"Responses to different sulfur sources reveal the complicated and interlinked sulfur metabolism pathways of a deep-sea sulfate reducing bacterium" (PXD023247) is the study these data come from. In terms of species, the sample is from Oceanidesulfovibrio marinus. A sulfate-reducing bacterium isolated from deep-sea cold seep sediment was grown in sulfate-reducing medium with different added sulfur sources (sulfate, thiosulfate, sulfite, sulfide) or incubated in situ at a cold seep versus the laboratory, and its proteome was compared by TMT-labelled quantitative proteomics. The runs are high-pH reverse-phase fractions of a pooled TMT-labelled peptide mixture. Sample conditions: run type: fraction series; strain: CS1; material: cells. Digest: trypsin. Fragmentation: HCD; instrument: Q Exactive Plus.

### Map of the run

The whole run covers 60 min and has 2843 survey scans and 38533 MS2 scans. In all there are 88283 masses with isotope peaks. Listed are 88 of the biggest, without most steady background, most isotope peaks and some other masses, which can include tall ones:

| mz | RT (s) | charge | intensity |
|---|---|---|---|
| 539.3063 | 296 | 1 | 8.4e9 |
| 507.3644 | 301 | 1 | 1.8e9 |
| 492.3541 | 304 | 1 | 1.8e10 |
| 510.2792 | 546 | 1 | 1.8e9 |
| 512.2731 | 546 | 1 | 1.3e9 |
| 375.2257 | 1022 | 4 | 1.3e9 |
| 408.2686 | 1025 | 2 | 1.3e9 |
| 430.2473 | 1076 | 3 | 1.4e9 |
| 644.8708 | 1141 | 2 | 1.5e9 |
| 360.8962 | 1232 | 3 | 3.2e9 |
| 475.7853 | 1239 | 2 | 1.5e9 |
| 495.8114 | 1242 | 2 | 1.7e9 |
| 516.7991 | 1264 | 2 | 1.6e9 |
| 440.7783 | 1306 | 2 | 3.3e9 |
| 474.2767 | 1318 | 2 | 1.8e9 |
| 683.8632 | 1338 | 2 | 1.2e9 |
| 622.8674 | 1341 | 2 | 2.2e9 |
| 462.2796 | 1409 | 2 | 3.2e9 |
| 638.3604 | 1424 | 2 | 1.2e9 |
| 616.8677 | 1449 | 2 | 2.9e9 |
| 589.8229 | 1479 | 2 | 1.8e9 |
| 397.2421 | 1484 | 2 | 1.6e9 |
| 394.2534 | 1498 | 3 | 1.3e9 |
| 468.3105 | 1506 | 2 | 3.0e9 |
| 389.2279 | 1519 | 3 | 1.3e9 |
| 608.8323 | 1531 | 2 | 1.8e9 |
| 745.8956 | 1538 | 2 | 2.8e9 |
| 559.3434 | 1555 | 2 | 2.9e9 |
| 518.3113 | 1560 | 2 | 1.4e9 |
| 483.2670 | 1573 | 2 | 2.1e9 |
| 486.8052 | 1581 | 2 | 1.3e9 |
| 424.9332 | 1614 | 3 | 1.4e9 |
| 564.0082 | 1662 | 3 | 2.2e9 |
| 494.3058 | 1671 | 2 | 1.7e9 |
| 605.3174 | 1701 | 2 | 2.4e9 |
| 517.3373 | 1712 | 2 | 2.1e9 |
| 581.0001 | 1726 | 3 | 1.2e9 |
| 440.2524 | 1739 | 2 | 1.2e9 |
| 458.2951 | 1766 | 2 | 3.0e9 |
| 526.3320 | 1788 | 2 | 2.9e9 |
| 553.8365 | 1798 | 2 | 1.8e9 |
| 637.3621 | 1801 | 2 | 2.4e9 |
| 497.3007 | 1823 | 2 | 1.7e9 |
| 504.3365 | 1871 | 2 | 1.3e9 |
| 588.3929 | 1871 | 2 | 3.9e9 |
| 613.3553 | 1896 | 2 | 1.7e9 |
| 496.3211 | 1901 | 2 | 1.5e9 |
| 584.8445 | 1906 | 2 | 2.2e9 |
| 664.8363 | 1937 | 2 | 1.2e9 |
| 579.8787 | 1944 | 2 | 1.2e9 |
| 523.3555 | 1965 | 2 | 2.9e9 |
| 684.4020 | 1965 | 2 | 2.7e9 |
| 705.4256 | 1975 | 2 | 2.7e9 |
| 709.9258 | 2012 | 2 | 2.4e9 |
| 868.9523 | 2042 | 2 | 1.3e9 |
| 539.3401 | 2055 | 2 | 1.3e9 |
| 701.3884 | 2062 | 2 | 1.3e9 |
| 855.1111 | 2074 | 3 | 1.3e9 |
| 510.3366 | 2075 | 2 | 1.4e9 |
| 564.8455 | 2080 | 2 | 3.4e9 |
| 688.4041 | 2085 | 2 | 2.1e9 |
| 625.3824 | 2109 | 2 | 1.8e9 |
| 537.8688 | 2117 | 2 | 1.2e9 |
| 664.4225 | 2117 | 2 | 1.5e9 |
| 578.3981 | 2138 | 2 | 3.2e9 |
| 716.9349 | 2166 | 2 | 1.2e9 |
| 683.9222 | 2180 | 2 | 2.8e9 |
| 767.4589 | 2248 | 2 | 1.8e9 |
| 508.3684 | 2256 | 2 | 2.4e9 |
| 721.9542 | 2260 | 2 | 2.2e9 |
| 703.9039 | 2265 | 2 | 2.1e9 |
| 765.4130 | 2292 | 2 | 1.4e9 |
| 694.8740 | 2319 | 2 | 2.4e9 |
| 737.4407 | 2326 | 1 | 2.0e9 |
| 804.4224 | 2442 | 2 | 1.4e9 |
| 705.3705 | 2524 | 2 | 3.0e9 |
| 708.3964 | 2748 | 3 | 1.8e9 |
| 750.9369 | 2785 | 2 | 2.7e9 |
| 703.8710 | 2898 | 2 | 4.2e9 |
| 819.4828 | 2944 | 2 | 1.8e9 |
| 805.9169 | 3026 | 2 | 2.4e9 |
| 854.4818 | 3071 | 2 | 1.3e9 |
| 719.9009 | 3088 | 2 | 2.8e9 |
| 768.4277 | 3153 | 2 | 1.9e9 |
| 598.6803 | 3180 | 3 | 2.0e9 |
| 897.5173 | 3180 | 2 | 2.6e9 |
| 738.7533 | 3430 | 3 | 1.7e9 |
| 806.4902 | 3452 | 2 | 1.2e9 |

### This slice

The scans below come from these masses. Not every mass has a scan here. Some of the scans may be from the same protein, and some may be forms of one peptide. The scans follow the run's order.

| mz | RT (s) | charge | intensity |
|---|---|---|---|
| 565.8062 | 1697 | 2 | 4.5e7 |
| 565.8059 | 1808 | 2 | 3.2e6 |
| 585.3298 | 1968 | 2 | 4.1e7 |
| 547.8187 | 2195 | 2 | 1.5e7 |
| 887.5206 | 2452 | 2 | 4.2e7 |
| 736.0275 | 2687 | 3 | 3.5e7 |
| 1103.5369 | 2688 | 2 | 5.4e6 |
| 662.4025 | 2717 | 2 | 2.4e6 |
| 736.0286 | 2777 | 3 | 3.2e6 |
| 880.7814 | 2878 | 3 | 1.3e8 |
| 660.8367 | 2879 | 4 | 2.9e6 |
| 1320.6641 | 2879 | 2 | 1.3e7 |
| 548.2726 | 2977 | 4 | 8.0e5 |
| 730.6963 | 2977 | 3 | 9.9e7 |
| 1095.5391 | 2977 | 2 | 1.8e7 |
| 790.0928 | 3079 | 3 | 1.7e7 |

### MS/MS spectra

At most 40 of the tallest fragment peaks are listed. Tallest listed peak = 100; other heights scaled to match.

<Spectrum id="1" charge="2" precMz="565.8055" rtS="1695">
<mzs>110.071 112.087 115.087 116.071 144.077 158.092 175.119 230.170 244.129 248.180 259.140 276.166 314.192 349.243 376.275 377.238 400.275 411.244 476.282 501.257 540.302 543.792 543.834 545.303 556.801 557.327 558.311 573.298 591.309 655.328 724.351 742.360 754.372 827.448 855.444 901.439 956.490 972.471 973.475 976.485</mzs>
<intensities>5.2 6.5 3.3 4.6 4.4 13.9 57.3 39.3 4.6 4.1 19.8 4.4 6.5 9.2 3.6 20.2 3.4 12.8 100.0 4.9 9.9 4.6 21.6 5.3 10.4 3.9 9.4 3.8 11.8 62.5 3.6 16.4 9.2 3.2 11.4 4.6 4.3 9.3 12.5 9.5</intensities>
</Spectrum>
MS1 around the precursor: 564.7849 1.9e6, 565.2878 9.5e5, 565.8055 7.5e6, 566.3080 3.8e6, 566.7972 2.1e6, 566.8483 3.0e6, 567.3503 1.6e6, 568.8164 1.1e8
Leading candidate: (tmt)-FYN(deam)SLTR, 0.99
From: Cysteine--tRNA ligase (cysS, A0ABX6NER0)
Interpreted peaks: 112.087 -> immonium R-NH3 | 158.092 -> y1-NH3 | 175.119 -> y1 | 230.170 -> cleaved tag | 259.140 -> y2-NH3 | 276.166 -> y2 | 349.243 -> a1 | 377.238 -> b1 | 476.282 -> y4 | 540.302 -> b2 | 556.801 -> p-H2O(2+) | 573.298 -> y5-H2O | 591.309 -> y5 | 655.328 -> b3 | 724.351 -> b4-H2O | 742.360 -> b4 | 754.372 -> y6 | 827.448 -> a5 | 855.444 -> b5 | 956.490 -> b6

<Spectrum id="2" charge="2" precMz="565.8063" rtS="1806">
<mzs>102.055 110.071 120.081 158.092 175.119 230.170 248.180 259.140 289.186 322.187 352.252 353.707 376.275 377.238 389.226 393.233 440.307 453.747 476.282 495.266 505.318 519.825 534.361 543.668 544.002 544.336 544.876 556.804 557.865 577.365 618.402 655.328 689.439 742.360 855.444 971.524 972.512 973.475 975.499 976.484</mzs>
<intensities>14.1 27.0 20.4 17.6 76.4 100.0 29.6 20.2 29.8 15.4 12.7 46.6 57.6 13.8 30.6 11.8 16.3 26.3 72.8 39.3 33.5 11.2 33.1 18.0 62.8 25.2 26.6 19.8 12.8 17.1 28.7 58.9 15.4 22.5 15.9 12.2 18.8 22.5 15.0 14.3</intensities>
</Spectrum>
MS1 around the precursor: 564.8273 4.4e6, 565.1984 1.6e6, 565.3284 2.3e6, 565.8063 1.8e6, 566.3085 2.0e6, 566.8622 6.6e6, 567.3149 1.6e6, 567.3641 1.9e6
The same precursor as scan 1, but 2 min later. Recurring here: scan 1's b1, b3, b4, b5, y1 and y4.
Leading candidate: (tmt)-FYN(deam)SLTR, 0.99
From: Cysteine--tRNA ligase (cysS, A0ABX6NER0)
Interpreted peaks: 120.081 -> immonium F | 158.092 -> y1-NH3 | 175.119 -> y1 | 230.170 -> cleaved tag | 259.140 -> y2-NH3 | 377.238 -> b1 | 476.282 -> y4 | 556.804 -> p-H2O(2+) | 655.328 -> b3 | 742.360 -> b4 | 855.444 -> b5

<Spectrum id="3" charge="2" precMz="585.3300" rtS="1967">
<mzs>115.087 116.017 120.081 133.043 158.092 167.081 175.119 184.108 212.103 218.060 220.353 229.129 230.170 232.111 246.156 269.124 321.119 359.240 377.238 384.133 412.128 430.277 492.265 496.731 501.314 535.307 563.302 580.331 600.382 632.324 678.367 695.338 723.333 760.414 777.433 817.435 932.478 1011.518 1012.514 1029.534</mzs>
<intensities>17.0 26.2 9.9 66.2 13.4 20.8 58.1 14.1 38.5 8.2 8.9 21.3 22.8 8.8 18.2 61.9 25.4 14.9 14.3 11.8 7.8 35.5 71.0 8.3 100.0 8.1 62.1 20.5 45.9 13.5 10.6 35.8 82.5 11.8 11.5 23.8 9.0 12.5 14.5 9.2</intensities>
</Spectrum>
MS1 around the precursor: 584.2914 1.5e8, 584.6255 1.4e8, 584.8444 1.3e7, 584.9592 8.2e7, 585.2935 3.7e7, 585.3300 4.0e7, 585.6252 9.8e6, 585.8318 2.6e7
Leading candidate: (tmt)-GYEVVFAR, 0.90
From: Cysteine--tRNA ligase (cysS, A0ABX6NER0)
Interpreted peaks: 120.081 -> immonium F | 158.092 -> y1-NH3 | 175.119 -> y1 | 229.129 -> y2-NH3 | 230.170 -> cleaved tag | 246.156 -> y2 | 678.367 -> b4 | 777.433 -> b5
Probably co-isolated: (tmt)-FDAC(cam)PNGC(cam)VAAIAR/3 at m/z 584.29, with 359.240 -> y3 | 430.277 -> y4 | 492.265 -> b2 | 501.314 -> y5 | 563.302 -> b3 | 600.382 -> y6 | 723.333 -> b4 | 760.414 -> y7 | 817.435 -> y8

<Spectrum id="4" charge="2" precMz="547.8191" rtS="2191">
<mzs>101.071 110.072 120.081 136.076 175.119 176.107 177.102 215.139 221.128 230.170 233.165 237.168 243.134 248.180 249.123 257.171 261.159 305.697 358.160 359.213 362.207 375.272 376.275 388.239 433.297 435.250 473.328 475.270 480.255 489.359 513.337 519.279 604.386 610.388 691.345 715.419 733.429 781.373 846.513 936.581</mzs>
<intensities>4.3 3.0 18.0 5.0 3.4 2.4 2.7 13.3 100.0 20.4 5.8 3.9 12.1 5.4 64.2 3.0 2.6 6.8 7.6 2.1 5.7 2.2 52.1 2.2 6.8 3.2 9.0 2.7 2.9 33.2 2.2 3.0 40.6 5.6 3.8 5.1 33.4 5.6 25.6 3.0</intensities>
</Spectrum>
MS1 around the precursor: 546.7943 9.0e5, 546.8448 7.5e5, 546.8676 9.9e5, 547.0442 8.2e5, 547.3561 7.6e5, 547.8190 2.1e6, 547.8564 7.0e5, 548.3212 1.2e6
Leading candidate: TFLEDLK(tmt), 0.98
From: Cysteine--tRNA ligase (cysS, A0ABX6NER0)
Interpreted peaks: 120.081 -> immonium F | 215.139 -> internal-LE-CO | 221.128 -> a2 | 230.170 -> cleaved tag | 233.165 -> internal-FL-CO | 243.134 -> internal-LE | 249.123 -> b2 | 261.159 -> internal-FL | 358.160 -> internal-LED | 362.207 -> b3 | 376.275 -> y1 | 489.359 -> y2 | 604.386 -> y3 | 715.419 -> y4-H2O | 733.429 -> y4 | 846.513 -> y5

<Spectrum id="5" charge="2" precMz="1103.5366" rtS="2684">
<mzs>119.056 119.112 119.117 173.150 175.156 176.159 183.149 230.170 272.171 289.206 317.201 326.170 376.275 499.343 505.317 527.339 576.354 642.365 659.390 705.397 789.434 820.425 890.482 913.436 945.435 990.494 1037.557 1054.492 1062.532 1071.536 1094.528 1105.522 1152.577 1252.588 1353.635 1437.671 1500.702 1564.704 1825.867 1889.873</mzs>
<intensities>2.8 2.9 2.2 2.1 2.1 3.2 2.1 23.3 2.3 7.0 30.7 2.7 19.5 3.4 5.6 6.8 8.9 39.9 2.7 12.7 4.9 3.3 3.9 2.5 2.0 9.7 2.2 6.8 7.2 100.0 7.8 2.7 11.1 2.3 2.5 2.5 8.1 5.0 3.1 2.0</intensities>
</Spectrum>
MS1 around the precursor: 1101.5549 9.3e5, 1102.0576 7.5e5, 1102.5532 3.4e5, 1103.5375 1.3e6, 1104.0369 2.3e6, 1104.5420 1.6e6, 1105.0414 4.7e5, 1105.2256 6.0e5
Leading candidate: (tmt)-SPIDFTFDSM(ox)DEAEK(tmt), 0.99
From: Cysteine--tRNA ligase (cysS, A0ABX6NER0)
Interpreted peaks: 230.170 -> cleaved tag | 289.206 -> a1 | 317.201 -> b1 | 326.170 -> internal-PID | 376.275 -> y1 | 499.343 -> a3 | 505.317 -> y2 | 527.339 -> b3 | 576.354 -> y3 | 642.365 -> b4 | 705.397 -> y4 | 789.434 -> b5 | 820.425 -> y5 | 890.482 -> b6 | 913.436 -> y14-CH4SO(2+) | 945.435 -> y14(2+) | 990.494 -> y7-CH4SO | 1037.557 -> b7 | 1054.492 -> y7 | 1071.536 -> p-CH4SO(2+) | 1094.528 -> p-H2O(2+) | 1105.522 -> y8-CH4SO | 1152.577 -> b8 | 1252.588 -> y9-CH4SO | 1353.635 -> y10-CH4SO | 1437.671 -> b11-CH4SO | 1500.702 -> y11-CH4SO | 1564.704 -> y11 | 1825.867 -> y14-CH4SO | 1889.873 -> y14

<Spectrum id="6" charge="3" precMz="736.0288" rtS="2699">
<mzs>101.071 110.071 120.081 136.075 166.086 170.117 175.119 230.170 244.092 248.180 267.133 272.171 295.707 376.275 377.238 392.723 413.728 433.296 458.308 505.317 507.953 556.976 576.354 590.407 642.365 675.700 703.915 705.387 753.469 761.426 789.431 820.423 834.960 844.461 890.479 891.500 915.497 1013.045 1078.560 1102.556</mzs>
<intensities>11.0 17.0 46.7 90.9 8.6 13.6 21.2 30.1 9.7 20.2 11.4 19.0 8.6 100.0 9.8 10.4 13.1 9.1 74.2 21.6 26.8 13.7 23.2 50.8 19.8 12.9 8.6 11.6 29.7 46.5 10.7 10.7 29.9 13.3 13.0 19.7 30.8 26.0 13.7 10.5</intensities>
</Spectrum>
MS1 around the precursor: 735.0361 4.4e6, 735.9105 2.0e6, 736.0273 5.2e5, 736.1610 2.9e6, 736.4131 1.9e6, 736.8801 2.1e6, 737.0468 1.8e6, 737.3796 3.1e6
The same neutral mass as scan 5, at another charge and at about the same time. Shared peaks include scan 5's b4, b5, b6, y1, y2, y3 and y5.
Leading candidate: (tmt)-SPIDFTFDSM(ox)DEAEK(tmt), 0.99
From: Cysteine--tRNA ligase (cysS, A0ABX6NER0)
Interpreted peaks: 120.081 -> immonium F | 230.170 -> cleaved tag | 376.275 -> y1 | 505.317 -> y2 | 576.354 -> y3 | 642.365 -> b4 | 789.431 -> b5 | 820.423 -> y5 | 890.479 -> b6

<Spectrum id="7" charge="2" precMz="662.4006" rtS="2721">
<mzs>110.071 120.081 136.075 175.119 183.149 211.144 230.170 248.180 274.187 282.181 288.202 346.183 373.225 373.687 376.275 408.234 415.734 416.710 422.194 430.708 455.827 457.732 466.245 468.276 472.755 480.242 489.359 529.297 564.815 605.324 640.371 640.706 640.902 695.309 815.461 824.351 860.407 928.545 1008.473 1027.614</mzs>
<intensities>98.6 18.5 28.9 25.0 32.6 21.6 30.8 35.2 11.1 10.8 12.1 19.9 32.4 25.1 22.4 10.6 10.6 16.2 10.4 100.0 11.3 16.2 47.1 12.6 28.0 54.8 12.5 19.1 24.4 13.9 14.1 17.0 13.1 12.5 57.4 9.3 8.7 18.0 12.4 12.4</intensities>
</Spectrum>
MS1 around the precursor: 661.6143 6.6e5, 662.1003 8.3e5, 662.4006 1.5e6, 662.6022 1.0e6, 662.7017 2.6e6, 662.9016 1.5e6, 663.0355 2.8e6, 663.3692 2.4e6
Leading candidate: (tmt)-TFLEDLK(tmt), 0.90
From: Cysteine--tRNA ligase (cysS, A0ABX6NER0)
Interpreted peaks: 120.081 -> immonium F | 230.170 -> cleaved tag | 376.275 -> y1 | 489.359 -> y2
Probably co-isolated: (tmt)-THYDNVVLPLLESTR/3 at m/z 662.70, with 175.119 -> y1 | 468.276 -> b2 | 605.324 -> y5 | 815.461 -> y7 | 860.407 -> b5 | 928.545 -> y8 | 1027.614 -> y9

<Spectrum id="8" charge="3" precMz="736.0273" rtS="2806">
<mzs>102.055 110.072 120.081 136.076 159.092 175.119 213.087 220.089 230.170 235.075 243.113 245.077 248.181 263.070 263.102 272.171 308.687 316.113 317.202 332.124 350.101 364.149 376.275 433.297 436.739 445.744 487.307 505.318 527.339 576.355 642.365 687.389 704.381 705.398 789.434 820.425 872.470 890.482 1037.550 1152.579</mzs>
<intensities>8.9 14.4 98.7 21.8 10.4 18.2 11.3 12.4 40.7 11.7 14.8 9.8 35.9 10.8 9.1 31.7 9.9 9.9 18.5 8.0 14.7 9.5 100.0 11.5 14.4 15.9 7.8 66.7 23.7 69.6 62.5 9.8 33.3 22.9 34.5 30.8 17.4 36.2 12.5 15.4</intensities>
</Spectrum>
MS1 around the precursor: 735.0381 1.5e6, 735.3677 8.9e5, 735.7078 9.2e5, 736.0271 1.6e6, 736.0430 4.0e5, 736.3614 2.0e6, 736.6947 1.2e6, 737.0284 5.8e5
Same neutral mass as scan 5, in a different charge state, but 2 min later. Recurring here: scan 5's b6, b7, b8, y1, y2, y3, y4 and y5.
Leading candidate: (tmt)-SPIDFTFDSM(ox)DEAEK(tmt), 0.99
From: Cysteine--tRNA ligase (cysS, A0ABX6NER0)
Interpreted peaks: 102.055 -> immonium E | 120.081 -> immonium F | 230.170 -> cleaved tag | 235.075 -> internal-SM(ox) | 245.077 -> internal-DE | 263.070 -> internal-M(ox)D | 263.102 -> internal-DF | 316.113 -> internal-DEA | 317.202 -> b1 | 350.101 -> internal-DSM(ox) | 364.149 -> internal-DFT | 376.275 -> y1 | 487.307 -> y2-H2O | 505.318 -> y2 | 527.339 -> b3 | 576.355 -> y3 | 642.365 -> b4 | 687.389 -> y4-H2O | 705.398 -> y4 | 789.434 -> b5 | 820.425 -> y5 | 872.470 -> b6-H2O | 890.482 -> b6 | 1037.550 -> b7 | 1152.579 -> b8

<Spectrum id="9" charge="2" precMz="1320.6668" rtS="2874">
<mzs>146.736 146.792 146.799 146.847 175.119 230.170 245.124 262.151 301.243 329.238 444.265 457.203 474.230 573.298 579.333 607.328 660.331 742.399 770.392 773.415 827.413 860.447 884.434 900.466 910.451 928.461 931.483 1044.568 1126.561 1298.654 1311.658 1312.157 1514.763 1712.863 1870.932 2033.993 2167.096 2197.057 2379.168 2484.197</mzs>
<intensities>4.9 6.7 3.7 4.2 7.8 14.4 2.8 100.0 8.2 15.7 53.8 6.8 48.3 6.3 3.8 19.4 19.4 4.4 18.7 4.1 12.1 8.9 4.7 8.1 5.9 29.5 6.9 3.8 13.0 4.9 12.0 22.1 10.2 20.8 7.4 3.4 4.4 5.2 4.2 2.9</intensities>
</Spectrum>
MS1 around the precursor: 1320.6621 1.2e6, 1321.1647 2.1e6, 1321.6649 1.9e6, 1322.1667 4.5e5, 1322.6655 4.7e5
Leading candidate: (tmt)-VDYYGTPTPMNQLASISVPDSR, 0.99
From: Ribosome-recycling factor (frr, A0A6P1ZM55)
Interpreted peaks: 175.119 -> y1 | 230.170 -> cleaved tag | 245.124 -> y2-NH3 | 262.151 -> y2 | 301.243 -> a1 | 329.238 -> b1 | 444.265 -> b2 | 457.203 -> y4-NH3 | 474.230 -> y4 | 573.298 -> y5 | 579.333 -> a3 | 607.328 -> b3 | 660.331 -> y6 | 742.399 -> a4 | 770.392 -> b4 | 773.415 -> y7 | 827.413 -> b5 | 860.447 -> y8 | 900.466 -> a6 | 910.451 -> b6-H2O | 928.461 -> b6 | 931.483 -> y9 | 1044.568 -> y10 | 1126.561 -> b8 | 1311.658 -> p-H2O(2+) | 1312.157 -> p-NH3(2+) | 1514.763 -> y14 | 1712.863 -> y16 | 1870.932 -> y18 | 2033.993 -> y19 | 2167.096 -> b18 | 2197.057 -> y20 | 2379.168 -> b20

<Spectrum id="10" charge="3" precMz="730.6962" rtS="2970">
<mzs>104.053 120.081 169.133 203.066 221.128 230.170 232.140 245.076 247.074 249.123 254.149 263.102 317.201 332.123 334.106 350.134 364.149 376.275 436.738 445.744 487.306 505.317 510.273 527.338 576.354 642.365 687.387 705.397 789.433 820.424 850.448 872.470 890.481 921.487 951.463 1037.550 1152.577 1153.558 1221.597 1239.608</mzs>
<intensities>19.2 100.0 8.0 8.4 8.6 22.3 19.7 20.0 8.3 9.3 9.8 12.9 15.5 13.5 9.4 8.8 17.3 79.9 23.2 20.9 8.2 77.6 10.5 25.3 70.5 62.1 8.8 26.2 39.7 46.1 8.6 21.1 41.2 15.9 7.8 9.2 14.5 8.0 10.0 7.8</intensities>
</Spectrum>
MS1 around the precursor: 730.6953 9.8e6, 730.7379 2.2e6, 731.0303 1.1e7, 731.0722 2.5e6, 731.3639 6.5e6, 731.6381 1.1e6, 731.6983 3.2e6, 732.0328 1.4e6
Compared with scan 5, the neutral mass is about 15.99 Da lighter. The peaks in common include scan 5's b6, b7, b8, y1, y2, y3, y4 and y5.
Leading candidate: (tmt)-SPIDFTFDSMDEAEK(tmt), 0.99
From: Cysteine--tRNA ligase (cysS, A0ABX6NER0)
Interpreted peaks: 104.053 -> immonium M | 120.081 -> immonium F | 203.066 -> internal-DS | 221.128 -> internal-FT-CO | 230.170 -> cleaved tag | 245.076 -> internal-DE | 247.074 -> internal-MD | 249.123 -> internal-FT | 263.102 -> internal-DF | 317.201 -> b1 | 332.123 -> internal-FDS-H2O | 334.106 -> internal-DSM | 350.134 -> internal-FDS | 364.149 -> internal-DFT | 376.275 -> y1 | 487.306 -> y2-H2O | 505.317 -> y2 | 527.338 -> b3 | 576.354 -> y3 | 642.365 -> b4 | 687.387 -> y4-H2O | 705.397 -> y4 | 789.433 -> b5 | 820.424 -> y5 | 872.470 -> b6-H2O | 890.481 -> b6 | 951.463 -> y6 | 1037.550 -> b7 | 1152.577 -> b8 | 1221.597 -> b9-H2O | 1239.608 -> b9

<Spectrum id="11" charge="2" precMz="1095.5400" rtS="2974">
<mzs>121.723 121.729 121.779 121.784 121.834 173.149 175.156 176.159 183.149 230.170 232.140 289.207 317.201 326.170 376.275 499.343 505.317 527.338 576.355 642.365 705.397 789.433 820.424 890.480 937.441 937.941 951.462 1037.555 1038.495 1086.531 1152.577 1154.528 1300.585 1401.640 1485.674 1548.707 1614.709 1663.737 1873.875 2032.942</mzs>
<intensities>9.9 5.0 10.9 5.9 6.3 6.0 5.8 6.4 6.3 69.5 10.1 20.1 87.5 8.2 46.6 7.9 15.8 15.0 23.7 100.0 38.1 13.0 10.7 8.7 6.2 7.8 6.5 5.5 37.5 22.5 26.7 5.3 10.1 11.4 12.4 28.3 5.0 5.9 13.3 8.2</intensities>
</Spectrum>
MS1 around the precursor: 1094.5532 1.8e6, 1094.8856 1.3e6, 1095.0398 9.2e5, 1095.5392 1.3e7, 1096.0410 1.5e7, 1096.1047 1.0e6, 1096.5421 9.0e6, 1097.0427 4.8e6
Same neutral mass as scan 10, at another charge and at about the same time. Shared peaks include scan 10's b7, b8, y1, y2, y3, y4, y5 and y6.
Leading candidate: (tmt)-SPIDFTFDSMDEAEK(tmt), 0.99
From: Cysteine--tRNA ligase (cysS, A0ABX6NER0)
Interpreted peaks: 230.170 -> cleaved tag | 289.207 -> a1 | 317.201 -> b1 | 326.170 -> internal-PID | 376.275 -> y1 | 499.343 -> a3 | 505.317 -> y2 | 527.338 -> b3 | 576.355 -> y3 | 642.365 -> b4 | 705.397 -> y4 | 789.433 -> b5 | 820.424 -> y5 | 890.480 -> b6 | 937.441 -> y14(2+) | 937.941 -> y14(2+) isotope | 951.462 -> y6 | 1037.555 -> b7 | 1038.495 -> y7 | 1086.531 -> p-H2O(2+) | 1152.577 -> b8 | 1300.585 -> y9 | 1401.640 -> y10 | 1485.674 -> b11 | 1548.707 -> y11 | 1614.709 -> b12 | 1663.737 -> y12 | 1873.875 -> y14

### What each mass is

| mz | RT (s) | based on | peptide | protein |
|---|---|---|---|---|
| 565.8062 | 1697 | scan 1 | (tmt)-FYN(deam)SLTR | cysS |
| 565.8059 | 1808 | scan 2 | (tmt)-FYN(deam)SLTR | cysS |
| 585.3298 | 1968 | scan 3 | (tmt)-GYEVVFAR | cysS |
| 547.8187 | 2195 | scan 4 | TFLEDLK(tmt) | cysS |
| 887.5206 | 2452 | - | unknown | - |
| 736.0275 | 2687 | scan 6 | (tmt)-SPIDFTFDSM(ox)DEAEK(tmt) | cysS |
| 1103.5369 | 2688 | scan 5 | (tmt)-SPIDFTFDSM(ox)DEAEK(tmt) | cysS |
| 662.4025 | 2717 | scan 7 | (tmt)-TFLEDLK(tmt) | cysS |
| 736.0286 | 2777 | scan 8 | (tmt)-SPIDFTFDSM(ox)DEAEK(tmt) | cysS |
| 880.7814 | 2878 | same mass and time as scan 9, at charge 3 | (tmt)-VDYYGTPTPMNQLASISVPDSR | frr |
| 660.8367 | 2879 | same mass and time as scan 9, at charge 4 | (tmt)-VDYYGTPTPMNQLASISVPDSR | frr |
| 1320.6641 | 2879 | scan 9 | (tmt)-VDYYGTPTPMNQLASISVPDSR | frr |
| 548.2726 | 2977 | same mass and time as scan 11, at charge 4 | (tmt)-SPIDFTFDSMDEAEK(tmt) | cysS |
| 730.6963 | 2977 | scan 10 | (tmt)-SPIDFTFDSMDEAEK(tmt) | cysS |
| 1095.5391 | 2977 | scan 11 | (tmt)-SPIDFTFDSMDEAEK(tmt) | cysS |
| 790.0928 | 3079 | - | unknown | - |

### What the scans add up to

- Scans 1, 2, 3, 4, 5, 6, 7, 8, 10 and 11: 4 peptides of Cysteine--tRNA ligase (cysS, A0ABX6NER0). These scans cover residues 3-9, 57-64, 299-313 and 420-426 of its 485 residues.